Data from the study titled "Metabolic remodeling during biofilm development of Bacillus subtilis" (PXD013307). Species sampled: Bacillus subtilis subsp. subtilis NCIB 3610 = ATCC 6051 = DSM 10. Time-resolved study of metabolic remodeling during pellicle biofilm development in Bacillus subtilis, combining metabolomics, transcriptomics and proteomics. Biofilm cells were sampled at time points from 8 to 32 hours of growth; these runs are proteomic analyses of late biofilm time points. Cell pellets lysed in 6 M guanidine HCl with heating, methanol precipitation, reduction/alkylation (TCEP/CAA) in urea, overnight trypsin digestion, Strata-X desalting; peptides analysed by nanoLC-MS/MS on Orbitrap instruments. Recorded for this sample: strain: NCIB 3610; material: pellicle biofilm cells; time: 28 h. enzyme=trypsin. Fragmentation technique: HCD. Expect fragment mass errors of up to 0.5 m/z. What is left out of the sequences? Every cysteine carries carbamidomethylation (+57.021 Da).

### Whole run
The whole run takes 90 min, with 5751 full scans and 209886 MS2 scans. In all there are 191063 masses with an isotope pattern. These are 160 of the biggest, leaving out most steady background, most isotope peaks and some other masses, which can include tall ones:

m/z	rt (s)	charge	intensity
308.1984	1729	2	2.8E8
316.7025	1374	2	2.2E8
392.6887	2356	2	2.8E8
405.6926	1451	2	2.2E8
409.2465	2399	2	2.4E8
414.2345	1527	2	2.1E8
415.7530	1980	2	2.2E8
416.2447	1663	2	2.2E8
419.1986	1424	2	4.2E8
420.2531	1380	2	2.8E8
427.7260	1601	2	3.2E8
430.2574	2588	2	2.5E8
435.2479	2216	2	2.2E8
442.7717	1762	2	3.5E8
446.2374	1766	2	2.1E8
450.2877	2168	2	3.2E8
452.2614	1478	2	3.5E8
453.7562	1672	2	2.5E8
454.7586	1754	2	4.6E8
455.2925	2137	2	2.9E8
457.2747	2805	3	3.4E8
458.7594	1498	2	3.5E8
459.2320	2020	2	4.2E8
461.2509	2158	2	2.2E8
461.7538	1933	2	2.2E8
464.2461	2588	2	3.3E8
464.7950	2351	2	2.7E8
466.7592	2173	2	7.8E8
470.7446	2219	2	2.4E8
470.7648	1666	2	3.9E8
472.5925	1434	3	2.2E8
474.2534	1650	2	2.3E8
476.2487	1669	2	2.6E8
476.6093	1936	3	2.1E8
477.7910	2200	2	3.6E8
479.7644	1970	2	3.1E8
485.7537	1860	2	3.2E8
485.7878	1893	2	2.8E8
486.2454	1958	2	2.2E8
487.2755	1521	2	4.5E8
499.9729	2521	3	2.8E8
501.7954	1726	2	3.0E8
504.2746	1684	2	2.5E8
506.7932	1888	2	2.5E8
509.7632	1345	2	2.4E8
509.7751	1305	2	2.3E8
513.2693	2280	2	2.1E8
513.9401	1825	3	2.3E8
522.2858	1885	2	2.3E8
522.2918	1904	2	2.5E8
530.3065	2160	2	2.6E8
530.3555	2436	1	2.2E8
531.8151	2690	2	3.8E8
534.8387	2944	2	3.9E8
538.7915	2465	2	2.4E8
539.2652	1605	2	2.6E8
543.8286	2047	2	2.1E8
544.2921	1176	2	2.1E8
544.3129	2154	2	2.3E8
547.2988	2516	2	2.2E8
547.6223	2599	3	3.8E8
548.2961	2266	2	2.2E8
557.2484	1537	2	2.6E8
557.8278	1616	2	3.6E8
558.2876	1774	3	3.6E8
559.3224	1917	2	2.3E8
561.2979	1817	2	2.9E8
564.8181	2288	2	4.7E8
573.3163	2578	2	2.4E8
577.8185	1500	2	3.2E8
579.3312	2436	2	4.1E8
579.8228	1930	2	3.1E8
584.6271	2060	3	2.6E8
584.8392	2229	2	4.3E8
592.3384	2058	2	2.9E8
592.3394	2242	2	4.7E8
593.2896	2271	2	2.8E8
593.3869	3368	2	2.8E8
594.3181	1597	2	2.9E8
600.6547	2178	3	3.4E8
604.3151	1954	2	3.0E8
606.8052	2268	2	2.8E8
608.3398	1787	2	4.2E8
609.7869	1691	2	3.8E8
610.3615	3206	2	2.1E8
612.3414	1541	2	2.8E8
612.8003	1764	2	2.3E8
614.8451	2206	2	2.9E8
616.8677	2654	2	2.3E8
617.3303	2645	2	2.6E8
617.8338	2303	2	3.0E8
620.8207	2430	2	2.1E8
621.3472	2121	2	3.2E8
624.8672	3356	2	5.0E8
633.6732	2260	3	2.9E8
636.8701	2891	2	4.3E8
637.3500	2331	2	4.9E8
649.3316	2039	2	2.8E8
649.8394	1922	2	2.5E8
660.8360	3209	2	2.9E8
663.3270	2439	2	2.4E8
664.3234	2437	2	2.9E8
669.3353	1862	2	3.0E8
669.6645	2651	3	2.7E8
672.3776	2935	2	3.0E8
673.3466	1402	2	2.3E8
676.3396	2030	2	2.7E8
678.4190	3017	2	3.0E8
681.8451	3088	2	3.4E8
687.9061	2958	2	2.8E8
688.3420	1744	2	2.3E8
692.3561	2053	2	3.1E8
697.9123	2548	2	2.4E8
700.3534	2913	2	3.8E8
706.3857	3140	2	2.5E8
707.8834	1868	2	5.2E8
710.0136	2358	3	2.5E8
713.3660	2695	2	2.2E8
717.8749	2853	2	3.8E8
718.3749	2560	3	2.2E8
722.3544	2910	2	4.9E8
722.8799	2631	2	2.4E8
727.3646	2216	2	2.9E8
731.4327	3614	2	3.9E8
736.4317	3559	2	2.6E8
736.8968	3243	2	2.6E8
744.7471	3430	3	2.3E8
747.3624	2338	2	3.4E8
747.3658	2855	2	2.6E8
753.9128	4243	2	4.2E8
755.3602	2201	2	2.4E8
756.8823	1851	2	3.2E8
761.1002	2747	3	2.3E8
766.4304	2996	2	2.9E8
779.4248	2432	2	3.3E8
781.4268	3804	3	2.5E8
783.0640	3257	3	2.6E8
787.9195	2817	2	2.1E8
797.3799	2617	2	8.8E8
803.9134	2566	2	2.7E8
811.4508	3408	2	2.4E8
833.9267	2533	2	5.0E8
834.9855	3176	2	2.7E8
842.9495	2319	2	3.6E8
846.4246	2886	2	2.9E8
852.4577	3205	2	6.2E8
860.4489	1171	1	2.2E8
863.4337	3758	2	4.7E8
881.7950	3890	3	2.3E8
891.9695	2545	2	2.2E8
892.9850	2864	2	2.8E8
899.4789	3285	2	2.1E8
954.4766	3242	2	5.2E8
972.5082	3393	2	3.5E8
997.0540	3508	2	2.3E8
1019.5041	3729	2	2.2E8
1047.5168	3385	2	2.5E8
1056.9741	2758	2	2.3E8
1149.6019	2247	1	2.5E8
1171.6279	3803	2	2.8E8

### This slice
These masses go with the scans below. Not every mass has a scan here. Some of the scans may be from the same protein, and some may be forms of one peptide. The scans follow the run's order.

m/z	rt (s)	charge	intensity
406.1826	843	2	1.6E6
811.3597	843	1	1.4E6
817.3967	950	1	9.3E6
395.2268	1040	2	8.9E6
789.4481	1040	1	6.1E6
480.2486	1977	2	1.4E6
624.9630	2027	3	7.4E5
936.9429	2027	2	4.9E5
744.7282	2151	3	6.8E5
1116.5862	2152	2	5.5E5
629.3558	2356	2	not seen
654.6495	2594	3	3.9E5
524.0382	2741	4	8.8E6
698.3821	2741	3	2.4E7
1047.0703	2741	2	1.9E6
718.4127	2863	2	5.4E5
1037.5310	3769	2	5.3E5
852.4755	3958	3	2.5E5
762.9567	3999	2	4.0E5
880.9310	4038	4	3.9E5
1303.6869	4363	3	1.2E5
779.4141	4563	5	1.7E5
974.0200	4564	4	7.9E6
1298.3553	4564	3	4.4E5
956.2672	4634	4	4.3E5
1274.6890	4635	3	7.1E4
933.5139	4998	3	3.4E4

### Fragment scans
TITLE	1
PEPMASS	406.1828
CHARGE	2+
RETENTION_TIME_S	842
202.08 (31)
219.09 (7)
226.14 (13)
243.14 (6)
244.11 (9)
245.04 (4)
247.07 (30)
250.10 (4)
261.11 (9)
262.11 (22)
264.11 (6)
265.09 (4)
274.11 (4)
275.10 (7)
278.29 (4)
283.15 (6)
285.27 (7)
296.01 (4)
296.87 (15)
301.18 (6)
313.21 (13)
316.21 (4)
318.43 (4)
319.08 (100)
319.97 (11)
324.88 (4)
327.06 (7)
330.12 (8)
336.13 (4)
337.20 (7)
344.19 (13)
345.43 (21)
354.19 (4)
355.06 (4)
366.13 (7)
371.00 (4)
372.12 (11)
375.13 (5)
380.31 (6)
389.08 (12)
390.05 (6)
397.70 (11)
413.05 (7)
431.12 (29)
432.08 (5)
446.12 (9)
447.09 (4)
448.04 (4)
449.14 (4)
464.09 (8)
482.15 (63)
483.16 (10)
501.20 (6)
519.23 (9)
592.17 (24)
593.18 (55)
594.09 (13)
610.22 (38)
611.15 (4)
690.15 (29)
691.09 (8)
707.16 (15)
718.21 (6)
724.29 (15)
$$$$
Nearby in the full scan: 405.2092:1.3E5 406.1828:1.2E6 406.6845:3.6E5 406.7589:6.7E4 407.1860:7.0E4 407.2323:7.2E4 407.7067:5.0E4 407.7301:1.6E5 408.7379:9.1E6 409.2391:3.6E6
Rank 1: SNQYGDK (confidence 99%)
Source protein: Ribose-phosphate pyrophosphokinase (prs, P14193)
Explained peaks: 262.11 -> y2, 319.08 -> y3, 482.15 -> y4, 610.22 -> y5, 724.29 -> y6, 202.08 -> b2, 330.12 -> b3, 244.11 -> y2-H2O, 301.18 -> y3-H2O, 593.18 -> y5-NH3, 483.16 -> y4 iso1, 594.09 -> y5-NH3 iso1, 611.15 -> y5 iso1

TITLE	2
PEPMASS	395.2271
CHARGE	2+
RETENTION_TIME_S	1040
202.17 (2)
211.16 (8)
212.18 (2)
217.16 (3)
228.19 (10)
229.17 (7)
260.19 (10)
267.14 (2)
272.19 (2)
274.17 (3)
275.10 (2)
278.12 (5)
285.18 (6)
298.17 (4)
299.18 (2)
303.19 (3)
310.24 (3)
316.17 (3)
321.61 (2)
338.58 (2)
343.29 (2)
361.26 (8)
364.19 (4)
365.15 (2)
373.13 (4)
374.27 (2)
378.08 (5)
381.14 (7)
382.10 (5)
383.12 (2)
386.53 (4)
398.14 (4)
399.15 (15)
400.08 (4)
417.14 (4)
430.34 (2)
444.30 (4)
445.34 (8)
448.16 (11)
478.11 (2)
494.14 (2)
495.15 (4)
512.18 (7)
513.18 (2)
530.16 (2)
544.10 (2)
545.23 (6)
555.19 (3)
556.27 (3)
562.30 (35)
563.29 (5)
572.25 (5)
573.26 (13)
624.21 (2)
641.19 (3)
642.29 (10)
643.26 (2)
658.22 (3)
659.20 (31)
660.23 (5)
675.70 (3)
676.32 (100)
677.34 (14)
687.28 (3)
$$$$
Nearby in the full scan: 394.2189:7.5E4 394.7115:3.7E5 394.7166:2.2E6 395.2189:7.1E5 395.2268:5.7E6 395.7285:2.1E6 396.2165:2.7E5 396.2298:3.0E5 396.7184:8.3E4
Rank 1: INNSTIK (confidence 95%)
Source protein: Ribose-phosphate pyrophosphokinase (prs, P14193)
Explained peaks: 260.19 -> y2, 361.26 -> y3, 448.16 -> y4, 562.30 -> y5, 676.32 -> y6, 228.19 -> b2, 211.16 -> b2-NH3, 512.18 -> b5-H2O, 563.29 -> y5 iso1, 677.34 -> y6 iso1

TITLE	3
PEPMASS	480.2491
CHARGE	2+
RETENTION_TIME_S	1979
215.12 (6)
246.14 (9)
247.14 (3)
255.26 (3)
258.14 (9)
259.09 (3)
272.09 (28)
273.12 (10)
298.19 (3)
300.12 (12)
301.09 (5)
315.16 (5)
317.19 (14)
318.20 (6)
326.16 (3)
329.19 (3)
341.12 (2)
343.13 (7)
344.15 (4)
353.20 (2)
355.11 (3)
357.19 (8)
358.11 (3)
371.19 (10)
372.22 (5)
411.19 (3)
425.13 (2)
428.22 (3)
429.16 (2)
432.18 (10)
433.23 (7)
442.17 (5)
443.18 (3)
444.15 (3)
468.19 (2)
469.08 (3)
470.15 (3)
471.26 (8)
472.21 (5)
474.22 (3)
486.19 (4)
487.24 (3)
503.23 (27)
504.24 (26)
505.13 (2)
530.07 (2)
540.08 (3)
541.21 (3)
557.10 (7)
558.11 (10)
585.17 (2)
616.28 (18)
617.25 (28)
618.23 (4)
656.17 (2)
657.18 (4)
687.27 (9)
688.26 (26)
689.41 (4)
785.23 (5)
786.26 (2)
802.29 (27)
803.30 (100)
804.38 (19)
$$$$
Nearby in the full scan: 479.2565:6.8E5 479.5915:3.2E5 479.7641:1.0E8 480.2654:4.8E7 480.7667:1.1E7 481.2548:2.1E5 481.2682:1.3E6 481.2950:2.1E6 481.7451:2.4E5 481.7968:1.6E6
Rank 1: no peptide assigned

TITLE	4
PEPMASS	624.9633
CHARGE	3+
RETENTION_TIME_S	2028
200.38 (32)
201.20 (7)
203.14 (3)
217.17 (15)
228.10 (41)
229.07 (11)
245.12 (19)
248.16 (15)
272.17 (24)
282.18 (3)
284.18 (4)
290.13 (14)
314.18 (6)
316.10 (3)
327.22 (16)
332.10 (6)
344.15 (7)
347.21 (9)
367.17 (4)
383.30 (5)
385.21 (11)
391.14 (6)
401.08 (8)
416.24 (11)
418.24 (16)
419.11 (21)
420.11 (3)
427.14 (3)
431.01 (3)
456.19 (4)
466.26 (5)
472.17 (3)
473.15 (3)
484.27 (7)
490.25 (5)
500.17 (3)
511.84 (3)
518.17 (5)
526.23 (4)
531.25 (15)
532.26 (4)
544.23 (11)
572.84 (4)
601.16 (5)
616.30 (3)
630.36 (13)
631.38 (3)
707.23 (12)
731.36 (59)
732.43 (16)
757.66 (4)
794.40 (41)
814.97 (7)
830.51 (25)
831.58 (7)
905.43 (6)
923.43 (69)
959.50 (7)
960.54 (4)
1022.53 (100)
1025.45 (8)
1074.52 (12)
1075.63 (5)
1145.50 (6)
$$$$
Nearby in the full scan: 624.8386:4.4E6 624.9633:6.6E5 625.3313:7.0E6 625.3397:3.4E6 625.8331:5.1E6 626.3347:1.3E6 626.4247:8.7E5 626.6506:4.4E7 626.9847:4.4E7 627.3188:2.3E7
Rank 1: MLDYGMHPQQAISEPR (confidence 90%)
Source protein: Glutathione hydrolase-like YwrD proenzyme (ywrD, O05218)
Explained peaks: 272.17 -> y2, 1025.45 -> y9, 757.66 -> y13++, 814.97 -> y14++, 245.12 -> b2, 383.30 -> y3-H2O, 217.17 -> a2, 332.10 -> a3

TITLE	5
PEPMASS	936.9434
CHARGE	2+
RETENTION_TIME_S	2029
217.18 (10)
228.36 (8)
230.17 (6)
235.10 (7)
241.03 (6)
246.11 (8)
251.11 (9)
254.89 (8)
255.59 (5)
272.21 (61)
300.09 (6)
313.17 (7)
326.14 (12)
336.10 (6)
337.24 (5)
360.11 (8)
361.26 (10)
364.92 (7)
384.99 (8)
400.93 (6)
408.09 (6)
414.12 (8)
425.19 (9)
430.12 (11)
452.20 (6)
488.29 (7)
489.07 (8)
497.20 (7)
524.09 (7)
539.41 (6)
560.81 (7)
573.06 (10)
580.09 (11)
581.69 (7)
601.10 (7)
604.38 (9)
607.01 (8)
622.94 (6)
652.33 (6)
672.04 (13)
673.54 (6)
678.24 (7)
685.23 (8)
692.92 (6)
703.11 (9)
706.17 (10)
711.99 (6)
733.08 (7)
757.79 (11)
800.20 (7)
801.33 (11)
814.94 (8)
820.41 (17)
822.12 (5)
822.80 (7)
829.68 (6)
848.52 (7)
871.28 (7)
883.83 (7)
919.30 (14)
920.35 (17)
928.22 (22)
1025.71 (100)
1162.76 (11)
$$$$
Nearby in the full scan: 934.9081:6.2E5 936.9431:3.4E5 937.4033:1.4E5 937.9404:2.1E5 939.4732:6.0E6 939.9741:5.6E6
The same neutral mass as scan 4, at another charge and at about the same time. Recurring here: scan 4's y2, y9, y13++ and y14++.
Rank 1: MLDYGMHPQQAISEPR (confidence 99%)
Source protein: Glutathione hydrolase-like YwrD proenzyme (ywrD, O05218)
Explained peaks: 272.21 -> y2, 488.29 -> y4, 672.04 -> y6, 800.20 -> y7, 1025.71 -> y9, 1162.76 -> y10, 757.79 -> y13++, 814.94 -> y14++, 360.11 -> b3, 580.09 -> b5, 801.33 -> b14++, 217.18 -> a2, 820.41 -> a7

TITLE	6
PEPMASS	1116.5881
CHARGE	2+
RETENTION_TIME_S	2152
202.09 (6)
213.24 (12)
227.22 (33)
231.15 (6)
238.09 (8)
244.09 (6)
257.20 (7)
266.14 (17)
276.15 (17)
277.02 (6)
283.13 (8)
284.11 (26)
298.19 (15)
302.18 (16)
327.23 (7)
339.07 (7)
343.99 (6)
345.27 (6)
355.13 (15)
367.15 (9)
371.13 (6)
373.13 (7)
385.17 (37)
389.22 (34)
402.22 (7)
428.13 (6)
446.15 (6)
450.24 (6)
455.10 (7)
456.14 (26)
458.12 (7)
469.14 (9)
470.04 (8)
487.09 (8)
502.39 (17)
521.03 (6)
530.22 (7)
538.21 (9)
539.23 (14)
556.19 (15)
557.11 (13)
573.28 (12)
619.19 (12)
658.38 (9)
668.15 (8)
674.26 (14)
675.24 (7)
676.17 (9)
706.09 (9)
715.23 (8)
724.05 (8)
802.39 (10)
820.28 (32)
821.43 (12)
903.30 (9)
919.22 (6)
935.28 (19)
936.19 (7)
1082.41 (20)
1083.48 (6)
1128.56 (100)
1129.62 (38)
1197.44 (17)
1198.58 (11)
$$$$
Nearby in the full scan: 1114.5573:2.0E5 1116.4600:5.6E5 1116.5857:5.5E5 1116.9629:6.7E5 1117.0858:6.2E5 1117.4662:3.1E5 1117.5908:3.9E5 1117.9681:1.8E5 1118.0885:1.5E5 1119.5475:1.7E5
Rank 1: ILYGTQGGEGQPQTQTAIITR (confidence 99%)
Source protein: Glutathione hydrolase-like YwrD proenzyme (ywrD, O05218)
Explained peaks: 276.15 -> y2, 389.22 -> y3, 502.39 -> y4, 573.28 -> y5, 674.26 -> y6, 802.39 -> y7, 903.30 -> y8, 1128.56 -> y10, 227.22 -> b2, 676.17 -> b6, 371.13 -> y3-H2O, 530.22 -> b5-H2O, 658.38 -> b6-H2O, 715.23 -> b7-H2O, 675.24 -> y6 iso1, 1129.62 -> y10 iso1

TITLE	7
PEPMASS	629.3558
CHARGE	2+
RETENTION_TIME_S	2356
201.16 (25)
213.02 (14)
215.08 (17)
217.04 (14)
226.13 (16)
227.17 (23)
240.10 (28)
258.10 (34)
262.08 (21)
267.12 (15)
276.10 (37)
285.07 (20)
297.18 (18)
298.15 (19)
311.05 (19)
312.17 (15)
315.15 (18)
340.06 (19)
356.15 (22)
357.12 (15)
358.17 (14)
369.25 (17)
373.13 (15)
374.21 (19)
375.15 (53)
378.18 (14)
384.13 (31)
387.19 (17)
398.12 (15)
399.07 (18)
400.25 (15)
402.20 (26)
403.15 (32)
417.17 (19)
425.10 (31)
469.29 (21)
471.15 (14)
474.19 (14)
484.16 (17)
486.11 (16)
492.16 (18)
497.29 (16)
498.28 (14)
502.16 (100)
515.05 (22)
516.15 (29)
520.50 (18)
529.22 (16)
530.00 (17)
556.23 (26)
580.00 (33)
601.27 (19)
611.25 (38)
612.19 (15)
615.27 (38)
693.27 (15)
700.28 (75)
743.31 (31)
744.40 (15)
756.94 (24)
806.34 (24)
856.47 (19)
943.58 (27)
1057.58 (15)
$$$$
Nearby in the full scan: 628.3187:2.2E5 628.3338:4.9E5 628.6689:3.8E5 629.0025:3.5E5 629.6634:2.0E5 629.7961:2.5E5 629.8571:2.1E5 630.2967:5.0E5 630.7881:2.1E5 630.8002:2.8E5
Rank 1: VTNSIKLPEEK (confidence 99%)
Source protein: Ribose-phosphate pyrophosphokinase (prs, P14193)
Explained peaks: 276.10 -> y2, 502.16 -> y4, 615.27 -> y5, 743.31 -> y6, 856.47 -> y7, 943.58 -> y8, 1057.58 -> y9, 529.22 -> y9++, 580.00 -> y10++, 201.16 -> b2, 315.15 -> b3, 402.20 -> b4, 515.05 -> b5, 387.19 -> y3-H2O, 484.16 -> y4-H2O, 297.18 -> b3-H2O, 298.15 -> b3-NH3, 384.13 -> b4-H2O, 497.29 -> b5-H2O, 374.21 -> a4, 744.40 -> y6 iso1

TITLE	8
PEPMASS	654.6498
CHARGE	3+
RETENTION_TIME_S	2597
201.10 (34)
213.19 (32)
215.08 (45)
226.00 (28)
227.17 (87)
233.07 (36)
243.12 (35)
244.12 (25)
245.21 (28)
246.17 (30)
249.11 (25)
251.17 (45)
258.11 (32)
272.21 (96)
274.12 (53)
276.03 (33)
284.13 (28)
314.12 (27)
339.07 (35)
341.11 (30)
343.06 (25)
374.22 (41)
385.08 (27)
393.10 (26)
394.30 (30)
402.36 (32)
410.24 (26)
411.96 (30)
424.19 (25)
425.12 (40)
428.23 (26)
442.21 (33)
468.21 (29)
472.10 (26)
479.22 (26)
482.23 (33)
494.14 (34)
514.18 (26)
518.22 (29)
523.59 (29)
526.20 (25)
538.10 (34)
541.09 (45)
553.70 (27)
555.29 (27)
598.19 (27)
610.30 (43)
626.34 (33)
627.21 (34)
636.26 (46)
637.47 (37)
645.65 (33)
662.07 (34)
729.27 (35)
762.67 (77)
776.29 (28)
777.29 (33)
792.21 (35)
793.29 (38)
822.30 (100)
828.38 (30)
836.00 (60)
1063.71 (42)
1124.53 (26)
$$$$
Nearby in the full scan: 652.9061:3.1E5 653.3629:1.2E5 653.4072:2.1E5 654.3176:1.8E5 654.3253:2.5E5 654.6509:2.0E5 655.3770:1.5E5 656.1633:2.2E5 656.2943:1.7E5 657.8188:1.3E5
Rank 1: GSFFSLDENHVNTLEPR (confidence 99%)
Source protein: Glutathione hydrolase-like YwrD proenzyme (ywrD, O05218)
Explained peaks: 272.21 -> y2, 514.18 -> y4, 729.27 -> y6, 828.38 -> y7, 762.67 -> y13++, 836.00 -> y14++, 526.20 -> b5, 442.21 -> b8++ or y11+++

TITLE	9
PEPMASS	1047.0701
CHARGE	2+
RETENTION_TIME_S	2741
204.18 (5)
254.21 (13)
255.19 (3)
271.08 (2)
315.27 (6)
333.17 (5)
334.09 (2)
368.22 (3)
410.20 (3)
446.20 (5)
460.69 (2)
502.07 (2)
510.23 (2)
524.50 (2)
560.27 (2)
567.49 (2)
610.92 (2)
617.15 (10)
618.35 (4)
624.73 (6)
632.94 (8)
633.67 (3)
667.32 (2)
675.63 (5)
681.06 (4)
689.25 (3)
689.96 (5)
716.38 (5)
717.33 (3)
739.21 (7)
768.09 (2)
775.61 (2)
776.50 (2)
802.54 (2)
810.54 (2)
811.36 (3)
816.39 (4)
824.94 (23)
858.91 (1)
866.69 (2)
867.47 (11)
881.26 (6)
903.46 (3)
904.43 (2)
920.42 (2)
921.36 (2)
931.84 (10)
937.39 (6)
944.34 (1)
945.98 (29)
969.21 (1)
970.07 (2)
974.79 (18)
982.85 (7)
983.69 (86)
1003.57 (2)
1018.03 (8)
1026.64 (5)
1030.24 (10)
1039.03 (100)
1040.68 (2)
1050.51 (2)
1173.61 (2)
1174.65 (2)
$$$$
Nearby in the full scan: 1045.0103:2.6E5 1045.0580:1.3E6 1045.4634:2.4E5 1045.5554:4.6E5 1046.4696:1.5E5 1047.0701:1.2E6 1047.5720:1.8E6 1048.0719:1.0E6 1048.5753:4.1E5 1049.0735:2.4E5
Rank 1: RPRPNVAEVMNIVGNIEGK (confidence 99%)
Source protein: Ribose-phosphate pyrophosphokinase (prs, P14193)
Explained peaks: 204.18 -> y2, 333.17 -> y3, 446.20 -> y4, 560.27 -> y5, 617.15 -> y6, 716.38 -> y7, 254.21 -> b2, 410.20 -> b3, 920.42 -> b8, 632.94 -> b11++, 945.98 -> b17++, 315.27 -> y3-H2O, 903.46 -> b8-NH3, 1039.03 -> prec-NH3++, 618.35 -> y6 iso1, 717.33 -> y7 iso1, 904.43 -> b8-NH3 iso1

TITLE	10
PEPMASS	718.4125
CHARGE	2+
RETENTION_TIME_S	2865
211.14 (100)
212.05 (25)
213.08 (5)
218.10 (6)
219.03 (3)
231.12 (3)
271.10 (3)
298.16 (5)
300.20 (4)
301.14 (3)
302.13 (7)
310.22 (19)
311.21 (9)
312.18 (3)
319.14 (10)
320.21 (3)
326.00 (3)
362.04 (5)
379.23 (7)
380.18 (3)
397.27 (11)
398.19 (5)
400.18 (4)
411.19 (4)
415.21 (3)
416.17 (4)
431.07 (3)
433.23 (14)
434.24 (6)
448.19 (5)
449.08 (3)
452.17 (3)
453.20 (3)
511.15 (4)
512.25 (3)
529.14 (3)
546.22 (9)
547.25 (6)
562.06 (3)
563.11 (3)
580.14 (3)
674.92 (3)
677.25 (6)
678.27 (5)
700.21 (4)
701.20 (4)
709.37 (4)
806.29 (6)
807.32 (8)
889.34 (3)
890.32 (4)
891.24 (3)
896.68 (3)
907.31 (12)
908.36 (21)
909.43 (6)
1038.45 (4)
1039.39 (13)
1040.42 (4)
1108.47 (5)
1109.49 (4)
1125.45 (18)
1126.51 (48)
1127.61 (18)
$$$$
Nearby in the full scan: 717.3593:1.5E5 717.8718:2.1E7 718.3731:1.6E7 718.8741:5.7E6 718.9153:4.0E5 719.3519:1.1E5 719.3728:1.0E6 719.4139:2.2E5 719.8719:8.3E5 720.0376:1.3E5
Rank 1: YADVLIGASLASKK (confidence 55%)
Source protein: Amidase enhancer (lytB, Q02113), if the peptide is right
Explained peaks: 433.23 -> y4, 546.22 -> y5, 890.32 -> b9, 415.21 -> y4-H2O, 416.17 -> y4-NH3, 431.07 -> b4-H2O

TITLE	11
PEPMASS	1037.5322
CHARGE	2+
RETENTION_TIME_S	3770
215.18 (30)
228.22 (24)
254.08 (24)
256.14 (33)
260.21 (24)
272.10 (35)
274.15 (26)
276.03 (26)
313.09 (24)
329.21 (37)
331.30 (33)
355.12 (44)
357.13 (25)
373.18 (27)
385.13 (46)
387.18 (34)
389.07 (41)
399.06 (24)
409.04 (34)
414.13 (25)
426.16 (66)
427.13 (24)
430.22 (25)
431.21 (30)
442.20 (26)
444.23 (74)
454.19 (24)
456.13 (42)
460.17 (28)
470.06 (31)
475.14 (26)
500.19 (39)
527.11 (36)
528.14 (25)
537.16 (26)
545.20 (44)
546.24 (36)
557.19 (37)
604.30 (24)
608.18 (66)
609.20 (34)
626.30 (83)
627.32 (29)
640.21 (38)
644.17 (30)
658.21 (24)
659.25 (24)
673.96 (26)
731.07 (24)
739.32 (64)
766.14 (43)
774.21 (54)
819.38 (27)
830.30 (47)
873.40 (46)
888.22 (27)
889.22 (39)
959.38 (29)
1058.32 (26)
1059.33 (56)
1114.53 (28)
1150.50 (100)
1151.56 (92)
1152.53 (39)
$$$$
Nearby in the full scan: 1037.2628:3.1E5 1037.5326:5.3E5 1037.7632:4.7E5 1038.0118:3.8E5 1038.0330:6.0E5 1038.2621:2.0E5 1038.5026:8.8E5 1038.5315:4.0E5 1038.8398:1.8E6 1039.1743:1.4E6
Rank 1: GIDSAITVPGMVDSWDAVLK (confidence 90%)
Source protein: Glutathione hydrolase-like YwrD proenzyme (ywrD, O05218)
Explained peaks: 260.21 -> y2, 430.22 -> y4, 545.20 -> y5, 373.18 -> b4, 444.23 -> b5, 557.19 -> b6, 658.21 -> b7, 355.12 -> b4-H2O, 426.16 -> b5-H2O, 640.21 -> b7-H2O, 739.32 -> b8-H2O, 427.13 -> b5-H2O iso1

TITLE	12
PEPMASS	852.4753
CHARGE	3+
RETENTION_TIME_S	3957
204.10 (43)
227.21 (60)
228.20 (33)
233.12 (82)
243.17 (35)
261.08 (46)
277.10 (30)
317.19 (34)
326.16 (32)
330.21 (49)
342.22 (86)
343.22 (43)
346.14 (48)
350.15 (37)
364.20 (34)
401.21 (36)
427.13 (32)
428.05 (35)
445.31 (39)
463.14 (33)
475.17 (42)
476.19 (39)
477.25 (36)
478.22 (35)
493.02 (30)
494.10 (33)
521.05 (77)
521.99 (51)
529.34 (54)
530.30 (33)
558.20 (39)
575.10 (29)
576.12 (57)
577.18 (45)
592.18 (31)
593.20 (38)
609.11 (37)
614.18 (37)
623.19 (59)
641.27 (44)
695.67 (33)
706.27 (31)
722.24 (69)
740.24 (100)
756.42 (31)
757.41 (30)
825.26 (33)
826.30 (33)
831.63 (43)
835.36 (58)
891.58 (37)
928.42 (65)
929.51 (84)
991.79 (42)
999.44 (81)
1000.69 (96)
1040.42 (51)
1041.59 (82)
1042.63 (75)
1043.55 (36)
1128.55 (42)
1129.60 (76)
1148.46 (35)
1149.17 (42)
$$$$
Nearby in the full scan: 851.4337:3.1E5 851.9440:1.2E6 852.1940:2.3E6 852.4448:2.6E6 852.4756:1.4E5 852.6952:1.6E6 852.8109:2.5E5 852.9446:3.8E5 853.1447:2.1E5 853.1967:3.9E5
Rank 1: IFSLNSNPELAKEIADIVGVQLGK (confidence 90%)
Source protein: Ribose-phosphate pyrophosphokinase (prs, P14193)
Explained peaks: 204.10 -> y2, 317.19 -> y3, 445.31 -> y4, 928.42 -> y9, 999.44 -> y10, 1148.46 -> y22++, 261.08 -> b2, 575.10 -> b5, 722.24 -> b13++, 493.02 -> b9-H2O++, 233.12 -> a2

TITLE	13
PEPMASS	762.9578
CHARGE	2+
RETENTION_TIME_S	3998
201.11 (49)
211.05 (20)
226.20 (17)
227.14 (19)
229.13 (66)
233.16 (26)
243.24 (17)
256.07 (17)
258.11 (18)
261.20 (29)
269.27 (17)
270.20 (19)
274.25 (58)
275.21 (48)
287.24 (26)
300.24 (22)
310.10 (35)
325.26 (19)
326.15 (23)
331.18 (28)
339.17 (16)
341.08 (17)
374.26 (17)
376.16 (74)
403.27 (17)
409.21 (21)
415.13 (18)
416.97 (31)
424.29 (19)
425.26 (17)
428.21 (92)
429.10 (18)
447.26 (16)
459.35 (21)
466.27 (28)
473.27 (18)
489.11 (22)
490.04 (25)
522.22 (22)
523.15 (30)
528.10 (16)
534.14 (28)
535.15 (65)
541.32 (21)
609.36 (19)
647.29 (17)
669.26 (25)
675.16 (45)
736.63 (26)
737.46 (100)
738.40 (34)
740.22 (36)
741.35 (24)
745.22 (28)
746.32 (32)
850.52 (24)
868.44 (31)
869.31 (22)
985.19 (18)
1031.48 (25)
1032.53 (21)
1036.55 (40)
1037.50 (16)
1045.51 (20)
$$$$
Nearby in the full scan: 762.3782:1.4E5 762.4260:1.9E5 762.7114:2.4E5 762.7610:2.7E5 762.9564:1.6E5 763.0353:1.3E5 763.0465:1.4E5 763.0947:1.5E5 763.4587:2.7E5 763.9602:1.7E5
Rank 1: DIFIDALPVIPLAK (confidence 99%)
Source protein: Amidase enhancer (lytB, Q02113)
Explained peaks: 331.18 -> y3, 428.21 -> y4, 541.32 -> y5, 737.46 -> y7, 850.52 -> y8, 1036.55 -> y10, 229.13 -> b2, 376.16 -> b3, 489.11 -> b4, 675.16 -> b6, 211.05 -> b2-H2O, 201.11 -> a2, 647.29 -> a6, 429.10 -> y4 iso1, 738.40 -> y7 iso1, 1037.50 -> y10 iso1

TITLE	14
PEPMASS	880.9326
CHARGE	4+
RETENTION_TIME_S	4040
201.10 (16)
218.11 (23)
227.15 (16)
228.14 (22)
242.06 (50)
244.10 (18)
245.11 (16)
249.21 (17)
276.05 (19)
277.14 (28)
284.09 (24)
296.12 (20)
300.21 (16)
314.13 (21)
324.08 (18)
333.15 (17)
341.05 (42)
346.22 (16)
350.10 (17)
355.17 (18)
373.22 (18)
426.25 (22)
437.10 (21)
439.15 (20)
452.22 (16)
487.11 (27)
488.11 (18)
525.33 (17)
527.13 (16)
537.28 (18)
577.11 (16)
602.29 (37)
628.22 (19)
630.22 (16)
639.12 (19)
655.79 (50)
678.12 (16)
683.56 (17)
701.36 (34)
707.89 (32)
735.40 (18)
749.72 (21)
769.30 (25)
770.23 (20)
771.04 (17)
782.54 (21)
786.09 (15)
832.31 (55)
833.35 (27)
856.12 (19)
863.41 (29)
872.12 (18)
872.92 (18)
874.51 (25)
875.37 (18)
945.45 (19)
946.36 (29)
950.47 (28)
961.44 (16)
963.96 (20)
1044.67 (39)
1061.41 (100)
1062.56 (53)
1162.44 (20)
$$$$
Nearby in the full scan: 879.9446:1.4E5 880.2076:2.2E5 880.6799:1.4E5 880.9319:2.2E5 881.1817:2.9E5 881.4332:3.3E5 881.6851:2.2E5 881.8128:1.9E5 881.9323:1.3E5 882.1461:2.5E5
Rank 1: GCDCYIIQSTSDPVNEHIMELLIMVDALKR (confidence 90%)
Source protein: Ribose-phosphate pyrophosphokinase (prs, P14193)
Explained peaks: 487.11 -> y4, 602.29 -> y5, 701.36 -> y6, 832.31 -> y7, 945.45 -> y8, 1061.41 -> y18++, 707.89 -> y18+++, 1162.44 -> y20++, 218.11 -> b2, 333.15 -> b3, 769.30 -> b6, 856.12 -> b15++, 833.35 -> y7 iso1

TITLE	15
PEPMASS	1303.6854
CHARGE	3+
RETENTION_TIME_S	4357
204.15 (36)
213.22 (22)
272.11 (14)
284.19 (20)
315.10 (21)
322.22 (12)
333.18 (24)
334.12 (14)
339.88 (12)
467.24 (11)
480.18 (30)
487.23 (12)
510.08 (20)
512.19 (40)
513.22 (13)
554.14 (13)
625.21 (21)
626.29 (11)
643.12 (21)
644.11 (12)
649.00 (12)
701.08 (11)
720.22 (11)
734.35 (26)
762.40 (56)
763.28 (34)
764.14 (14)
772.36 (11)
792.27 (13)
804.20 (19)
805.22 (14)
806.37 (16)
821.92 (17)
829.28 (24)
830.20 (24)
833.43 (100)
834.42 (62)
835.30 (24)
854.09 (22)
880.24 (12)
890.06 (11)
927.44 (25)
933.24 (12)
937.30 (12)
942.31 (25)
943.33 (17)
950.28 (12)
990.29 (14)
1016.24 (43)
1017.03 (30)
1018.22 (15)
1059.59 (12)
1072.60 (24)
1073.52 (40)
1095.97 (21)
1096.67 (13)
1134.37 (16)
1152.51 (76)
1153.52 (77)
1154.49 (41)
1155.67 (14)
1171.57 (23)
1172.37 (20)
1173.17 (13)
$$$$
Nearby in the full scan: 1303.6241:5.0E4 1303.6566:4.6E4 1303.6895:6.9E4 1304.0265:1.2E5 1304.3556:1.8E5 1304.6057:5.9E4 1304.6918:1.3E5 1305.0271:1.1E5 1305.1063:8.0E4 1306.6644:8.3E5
Rank 1: VIALDLHAPQIQGFFDIPIDHLM[Oxidation]GVPILGEYFEGK (confidence 99%)
Source protein: Ribose-phosphate pyrophosphokinase (prs, P14193)
Explained peaks: 204.15 -> y2, 333.18 -> y3, 480.18 -> y4, 643.12 -> y5, 322.22 -> y5++, 772.36 -> y6, 829.28 -> y7, 942.31 -> y8, 1152.51 -> y10, 1016.24 -> y18++, 1072.60 -> y19++, 213.22 -> b2, 284.19 -> b3, 512.19 -> b5, 762.40 -> b7, 833.43 -> b8, 315.10 -> y3-H2O, 1153.52 -> b11-H2O, 625.21 -> b6 or y5-H2O, 513.22 -> b5 iso1, 644.11 -> y5 iso1, 763.28 -> b7 iso1, 834.42 -> b8 iso1, 943.33 -> y8 iso1, 1154.49 -> b11-H2O iso1

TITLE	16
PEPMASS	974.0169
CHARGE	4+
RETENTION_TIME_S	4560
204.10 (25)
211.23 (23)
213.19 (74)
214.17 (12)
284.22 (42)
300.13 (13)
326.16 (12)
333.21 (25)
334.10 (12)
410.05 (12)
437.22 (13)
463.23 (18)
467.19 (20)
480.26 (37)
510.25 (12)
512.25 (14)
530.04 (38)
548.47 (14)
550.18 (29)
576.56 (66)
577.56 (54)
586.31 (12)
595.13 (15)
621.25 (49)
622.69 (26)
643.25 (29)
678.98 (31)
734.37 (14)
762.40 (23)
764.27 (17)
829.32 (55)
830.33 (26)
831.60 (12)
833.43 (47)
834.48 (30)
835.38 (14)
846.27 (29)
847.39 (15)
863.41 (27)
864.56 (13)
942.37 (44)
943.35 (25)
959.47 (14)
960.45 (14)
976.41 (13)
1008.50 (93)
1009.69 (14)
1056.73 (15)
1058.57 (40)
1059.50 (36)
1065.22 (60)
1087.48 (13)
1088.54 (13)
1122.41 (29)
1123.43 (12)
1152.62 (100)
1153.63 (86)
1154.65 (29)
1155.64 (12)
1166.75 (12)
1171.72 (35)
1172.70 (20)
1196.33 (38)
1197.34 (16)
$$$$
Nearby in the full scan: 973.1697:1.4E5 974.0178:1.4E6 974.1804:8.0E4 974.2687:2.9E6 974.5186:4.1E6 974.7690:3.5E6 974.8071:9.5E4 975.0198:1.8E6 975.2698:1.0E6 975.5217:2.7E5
Against scan 15, the neutral mass is about 16.00 Da lighter. Shared peaks include that scan's b8, y2, y3, y4, y5, y7, y8 and y10. Moved by the same mass, divided by the ion's charge: that scan's y18++ to 1008.50.
Rank 1: VIALDLHAPQIQGFFDIPIDHLMGVPILGEYFEGK (confidence 99%)
Source protein: Ribose-phosphate pyrophosphokinase (prs, P14193)
Explained peaks: 204.10 -> y2, 333.21 -> y3, 480.26 -> y4, 643.25 -> y5, 829.32 -> y7, 942.37 -> y8, 1152.62 -> y10, 959.47 -> y17++, 1008.50 -> y18++, 213.19 -> b2, 284.22 -> b3, 512.25 -> b5, 762.40 -> b7, 833.43 -> b8, 1058.57 -> b10, 530.04 -> b10++, 1171.72 -> b11, 586.31 -> b11++, 678.98 -> b13++, 463.23 -> y4-NH3, 830.33 -> y7 iso1, 834.48 -> b8 iso1, 943.35 -> y8 iso1, 1153.63 -> y10 iso1, 1172.70 -> b11 iso1

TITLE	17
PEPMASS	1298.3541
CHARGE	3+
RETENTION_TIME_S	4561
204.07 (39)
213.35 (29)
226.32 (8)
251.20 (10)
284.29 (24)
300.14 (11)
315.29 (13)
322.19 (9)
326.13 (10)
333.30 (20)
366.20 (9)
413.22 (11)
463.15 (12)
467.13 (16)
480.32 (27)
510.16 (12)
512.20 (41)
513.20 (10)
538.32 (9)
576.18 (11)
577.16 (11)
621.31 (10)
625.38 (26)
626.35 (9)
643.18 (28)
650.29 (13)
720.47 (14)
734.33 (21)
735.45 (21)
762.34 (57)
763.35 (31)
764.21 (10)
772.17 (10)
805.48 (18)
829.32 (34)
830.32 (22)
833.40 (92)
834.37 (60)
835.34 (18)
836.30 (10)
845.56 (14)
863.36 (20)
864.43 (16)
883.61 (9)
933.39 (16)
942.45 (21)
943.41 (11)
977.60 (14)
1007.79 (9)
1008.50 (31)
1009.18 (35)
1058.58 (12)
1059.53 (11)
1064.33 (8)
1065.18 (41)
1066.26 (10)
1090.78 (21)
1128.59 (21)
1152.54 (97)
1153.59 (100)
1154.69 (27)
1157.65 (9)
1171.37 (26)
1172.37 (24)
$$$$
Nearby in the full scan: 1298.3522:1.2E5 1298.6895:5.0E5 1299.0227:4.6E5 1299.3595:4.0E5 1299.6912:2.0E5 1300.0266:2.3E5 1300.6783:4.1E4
Same neutral mass as scan 16, at another charge and at about the same time. Shared peaks include scan 16's y2, y3, y4, y5, y7, y8, y10 and y18++.
Rank 1: VIALDLHAPQIQGFFDIPIDHLMGVPILGEYFEGK (confidence 99%)
Source protein: Ribose-phosphate pyrophosphokinase (prs, P14193)
Explained peaks: 204.07 -> y2, 333.30 -> y3, 480.32 -> y4, 643.18 -> y5, 322.19 -> y5++, 772.17 -> y6, 829.32 -> y7, 942.45 -> y8, 1152.54 -> y10, 720.47 -> y13++, 845.56 -> y15++, 1008.50 -> y18++, 284.29 -> b3, 512.20 -> b5, 625.38 -> b6, 762.34 -> b7, 833.40 -> b8, 1058.58 -> b10, 650.29 -> b12++, 883.61 -> b16++, 463.15 -> y4-NH3, 1153.59 -> b11-H2O, 805.48 -> a8, 513.20 -> b5 iso1, 626.35 -> b6 iso1, 763.35 -> b7 iso1, 830.32 -> y7 iso1, 834.37 -> b8 iso1, 943.41 -> y8 iso1, 1154.69 -> b11-H2O iso1

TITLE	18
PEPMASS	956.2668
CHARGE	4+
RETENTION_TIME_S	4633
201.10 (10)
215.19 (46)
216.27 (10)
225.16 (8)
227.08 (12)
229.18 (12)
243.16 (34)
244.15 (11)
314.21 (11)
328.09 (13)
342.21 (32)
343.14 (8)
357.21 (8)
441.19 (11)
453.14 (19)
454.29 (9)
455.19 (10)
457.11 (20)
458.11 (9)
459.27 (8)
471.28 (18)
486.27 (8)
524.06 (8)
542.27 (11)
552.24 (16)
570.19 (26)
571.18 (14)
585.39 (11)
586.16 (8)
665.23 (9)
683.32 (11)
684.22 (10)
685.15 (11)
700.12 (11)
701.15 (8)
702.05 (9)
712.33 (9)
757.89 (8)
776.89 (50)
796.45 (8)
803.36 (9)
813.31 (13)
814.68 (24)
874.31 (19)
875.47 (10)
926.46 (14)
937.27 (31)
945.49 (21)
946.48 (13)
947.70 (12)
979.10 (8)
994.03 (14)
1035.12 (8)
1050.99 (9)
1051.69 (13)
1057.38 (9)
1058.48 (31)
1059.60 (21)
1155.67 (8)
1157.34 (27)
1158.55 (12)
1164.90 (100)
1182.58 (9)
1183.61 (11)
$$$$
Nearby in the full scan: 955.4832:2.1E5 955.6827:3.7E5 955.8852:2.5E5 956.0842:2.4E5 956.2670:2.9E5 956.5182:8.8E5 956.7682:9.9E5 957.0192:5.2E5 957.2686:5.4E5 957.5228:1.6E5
Rank 1: EILDVIIKEEVVDPEDIDMLQDLVLAATNEALKK (confidence 99%)
Source protein: Nucleoid-associated protein YaaK (yaaK, P24281)
Explained peaks: 803.36 -> y7, 874.31 -> y8, 945.49 -> y9, 1058.48 -> y10, 757.89 -> y14++, 937.27 -> y17++, 1050.99 -> y19++, 776.89 -> y21+++, 243.16 -> b2, 471.28 -> b4, 570.19 -> b5, 683.32 -> b6, 342.21 -> b6++, 796.45 -> b7, 1182.58 -> b10, 441.19 -> y4-H2O, 225.16 -> b2-H2O, 453.14 -> b4-H2O, 552.24 -> b5-H2O, 665.23 -> b6-H2O, 215.19 -> a2, 328.09 -> a3, 875.47 -> y8 iso1, 946.48 -> y9 iso1, 1059.60 -> y10 iso1

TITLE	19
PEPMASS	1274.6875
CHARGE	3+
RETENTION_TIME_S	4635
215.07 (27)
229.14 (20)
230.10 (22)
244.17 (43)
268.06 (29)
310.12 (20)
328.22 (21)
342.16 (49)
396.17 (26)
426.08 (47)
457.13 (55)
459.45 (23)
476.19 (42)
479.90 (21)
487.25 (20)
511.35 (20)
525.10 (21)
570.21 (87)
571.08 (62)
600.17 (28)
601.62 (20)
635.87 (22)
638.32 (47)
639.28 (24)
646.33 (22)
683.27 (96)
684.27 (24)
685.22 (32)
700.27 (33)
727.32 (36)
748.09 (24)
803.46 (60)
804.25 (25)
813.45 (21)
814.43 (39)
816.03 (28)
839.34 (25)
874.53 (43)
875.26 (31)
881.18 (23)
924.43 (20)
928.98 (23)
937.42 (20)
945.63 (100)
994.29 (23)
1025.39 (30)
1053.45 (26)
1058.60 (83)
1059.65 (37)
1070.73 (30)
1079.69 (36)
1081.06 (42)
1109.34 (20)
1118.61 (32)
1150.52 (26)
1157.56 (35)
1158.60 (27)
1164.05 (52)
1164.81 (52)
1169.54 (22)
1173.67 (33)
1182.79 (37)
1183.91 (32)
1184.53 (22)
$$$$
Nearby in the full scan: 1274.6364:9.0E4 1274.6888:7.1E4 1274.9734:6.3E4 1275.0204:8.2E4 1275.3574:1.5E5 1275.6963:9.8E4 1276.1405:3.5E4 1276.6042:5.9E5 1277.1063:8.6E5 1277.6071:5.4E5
The same neutral mass as scan 18, at another charge and at about the same time. Shared peaks include scan 18's b5, b6, b10, y7, y8, y9, y10 and y17++.
Rank 1: EILDVIIKEEVVDPEDIDMLQDLVLAATNEALKK (confidence 90%)
Source protein: Nucleoid-associated protein YaaK (yaaK, P24281)
Explained peaks: 459.45 -> y4, 230.10 -> y4++, 803.46 -> y7, 874.53 -> y8, 945.63 -> y9, 1058.60 -> y10, 1157.56 -> y11, 635.87 -> y12++, 937.42 -> y17++, 1164.05 -> y21++, 881.18 -> y24+++, 570.21 -> b5, 683.27 -> b6, 924.43 -> b8, 1053.45 -> b9, 1182.79 -> b10, 215.07 -> a2, 328.22 -> a3, 684.27 -> b6 iso1, 1059.65 -> y10 iso1, 1158.60 -> y11 iso1, 1183.91 -> b10 iso1

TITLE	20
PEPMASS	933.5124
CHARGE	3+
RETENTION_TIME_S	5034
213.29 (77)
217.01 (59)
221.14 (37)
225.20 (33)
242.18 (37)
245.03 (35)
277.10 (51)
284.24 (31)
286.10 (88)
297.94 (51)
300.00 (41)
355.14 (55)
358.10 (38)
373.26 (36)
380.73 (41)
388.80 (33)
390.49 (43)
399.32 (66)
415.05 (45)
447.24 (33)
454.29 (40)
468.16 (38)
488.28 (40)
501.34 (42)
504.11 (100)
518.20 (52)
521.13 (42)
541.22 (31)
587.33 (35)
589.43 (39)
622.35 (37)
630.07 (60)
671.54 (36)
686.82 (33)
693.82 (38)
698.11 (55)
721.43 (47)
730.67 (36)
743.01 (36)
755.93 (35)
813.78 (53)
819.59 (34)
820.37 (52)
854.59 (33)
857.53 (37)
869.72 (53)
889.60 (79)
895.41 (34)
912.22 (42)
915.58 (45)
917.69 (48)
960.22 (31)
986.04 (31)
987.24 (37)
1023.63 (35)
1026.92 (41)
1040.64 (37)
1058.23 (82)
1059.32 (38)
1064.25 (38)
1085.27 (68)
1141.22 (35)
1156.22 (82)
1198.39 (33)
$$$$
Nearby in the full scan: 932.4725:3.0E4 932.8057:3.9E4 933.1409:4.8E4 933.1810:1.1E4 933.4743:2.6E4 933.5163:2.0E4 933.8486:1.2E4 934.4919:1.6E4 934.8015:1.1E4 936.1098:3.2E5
Rank 1: TAILIDDIIDTAGTITLAANALVENGAK with an M+1 precursor (confidence 45%)
Source protein: Ribose-phosphate pyrophosphokinase (prs, P14193), if the peptide is right
Explained peaks: 518.20 -> y5, 286.10 -> b3, 399.32 -> b4, 915.58 -> y9 or y19++

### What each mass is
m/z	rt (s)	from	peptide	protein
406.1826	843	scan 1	SNQYGDK	prs
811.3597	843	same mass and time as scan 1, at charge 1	SNQYGDK	prs
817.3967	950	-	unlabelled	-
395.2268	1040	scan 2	INNSTIK	prs
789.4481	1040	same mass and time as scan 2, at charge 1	INNSTIK	prs
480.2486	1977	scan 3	unlabelled	-
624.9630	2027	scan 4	MLDYGMHPQQAISEPR	ywrD
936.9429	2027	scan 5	MLDYGMHPQQAISEPR	ywrD
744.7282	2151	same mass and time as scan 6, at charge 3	ILYGTQGGEGQPQTQTAIITR	ywrD
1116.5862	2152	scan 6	ILYGTQGGEGQPQTQTAIITR	ywrD
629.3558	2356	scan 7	VTNSIKLPEEK	prs
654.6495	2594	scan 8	GSFFSLDENHVNTLEPR	ywrD
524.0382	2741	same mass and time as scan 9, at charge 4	RPRPNVAEVMNIVGNIEGK	prs
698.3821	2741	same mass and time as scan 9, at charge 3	RPRPNVAEVMNIVGNIEGK	prs
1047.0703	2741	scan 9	RPRPNVAEVMNIVGNIEGK	prs
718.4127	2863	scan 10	YADVLIGASLASKK (uncertain)	lytB, if the peptide is right
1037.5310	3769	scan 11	GIDSAITVPGMVDSWDAVLK	ywrD
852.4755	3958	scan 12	IFSLNSNPELAKEIADIVGVQLGK	prs
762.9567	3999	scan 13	DIFIDALPVIPLAK	lytB
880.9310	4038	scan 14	GCDCYIIQSTSDPVNEHIMELLIMVDALKR	prs
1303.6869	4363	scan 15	VIALDLHAPQIQGFFDIPIDHLM[Oxidation]GVPILGEYFEGK	prs
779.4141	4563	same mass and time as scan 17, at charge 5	VIALDLHAPQIQGFFDIPIDHLMGVPILGEYFEGK	prs
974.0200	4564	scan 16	VIALDLHAPQIQGFFDIPIDHLMGVPILGEYFEGK	prs
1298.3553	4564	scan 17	VIALDLHAPQIQGFFDIPIDHLMGVPILGEYFEGK	prs
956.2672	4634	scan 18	EILDVIIKEEVVDPEDIDMLQDLVLAATNEALKK	yaaK
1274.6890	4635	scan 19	EILDVIIKEEVVDPEDIDMLQDLVLAATNEALKK	yaaK
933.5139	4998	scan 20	TAILIDDIIDTAGTITLAANALVENGAK with an M+1 precursor (only a guess)	prs, if the peptide is right

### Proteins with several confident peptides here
- Scans 1, 2, 7, 9, 12, 14, 15, 16 and 17: 7 peptides of Ribose-phosphate pyrophosphokinase (prs, P14193). These scans cover residues 2-8, 12-35, 56-85, 130-164, 200-218, 265-271 and 275-285 of its 317 residues. Scan 20 may belong here too.
- Scans 4, 5, 6, 8 and 11: 4 peptides of Glutathione hydrolase-like YwrD proenzyme (ywrD, O05218). These scans cover residues 98-117, 379-395 and 415-451 of its 525 residues.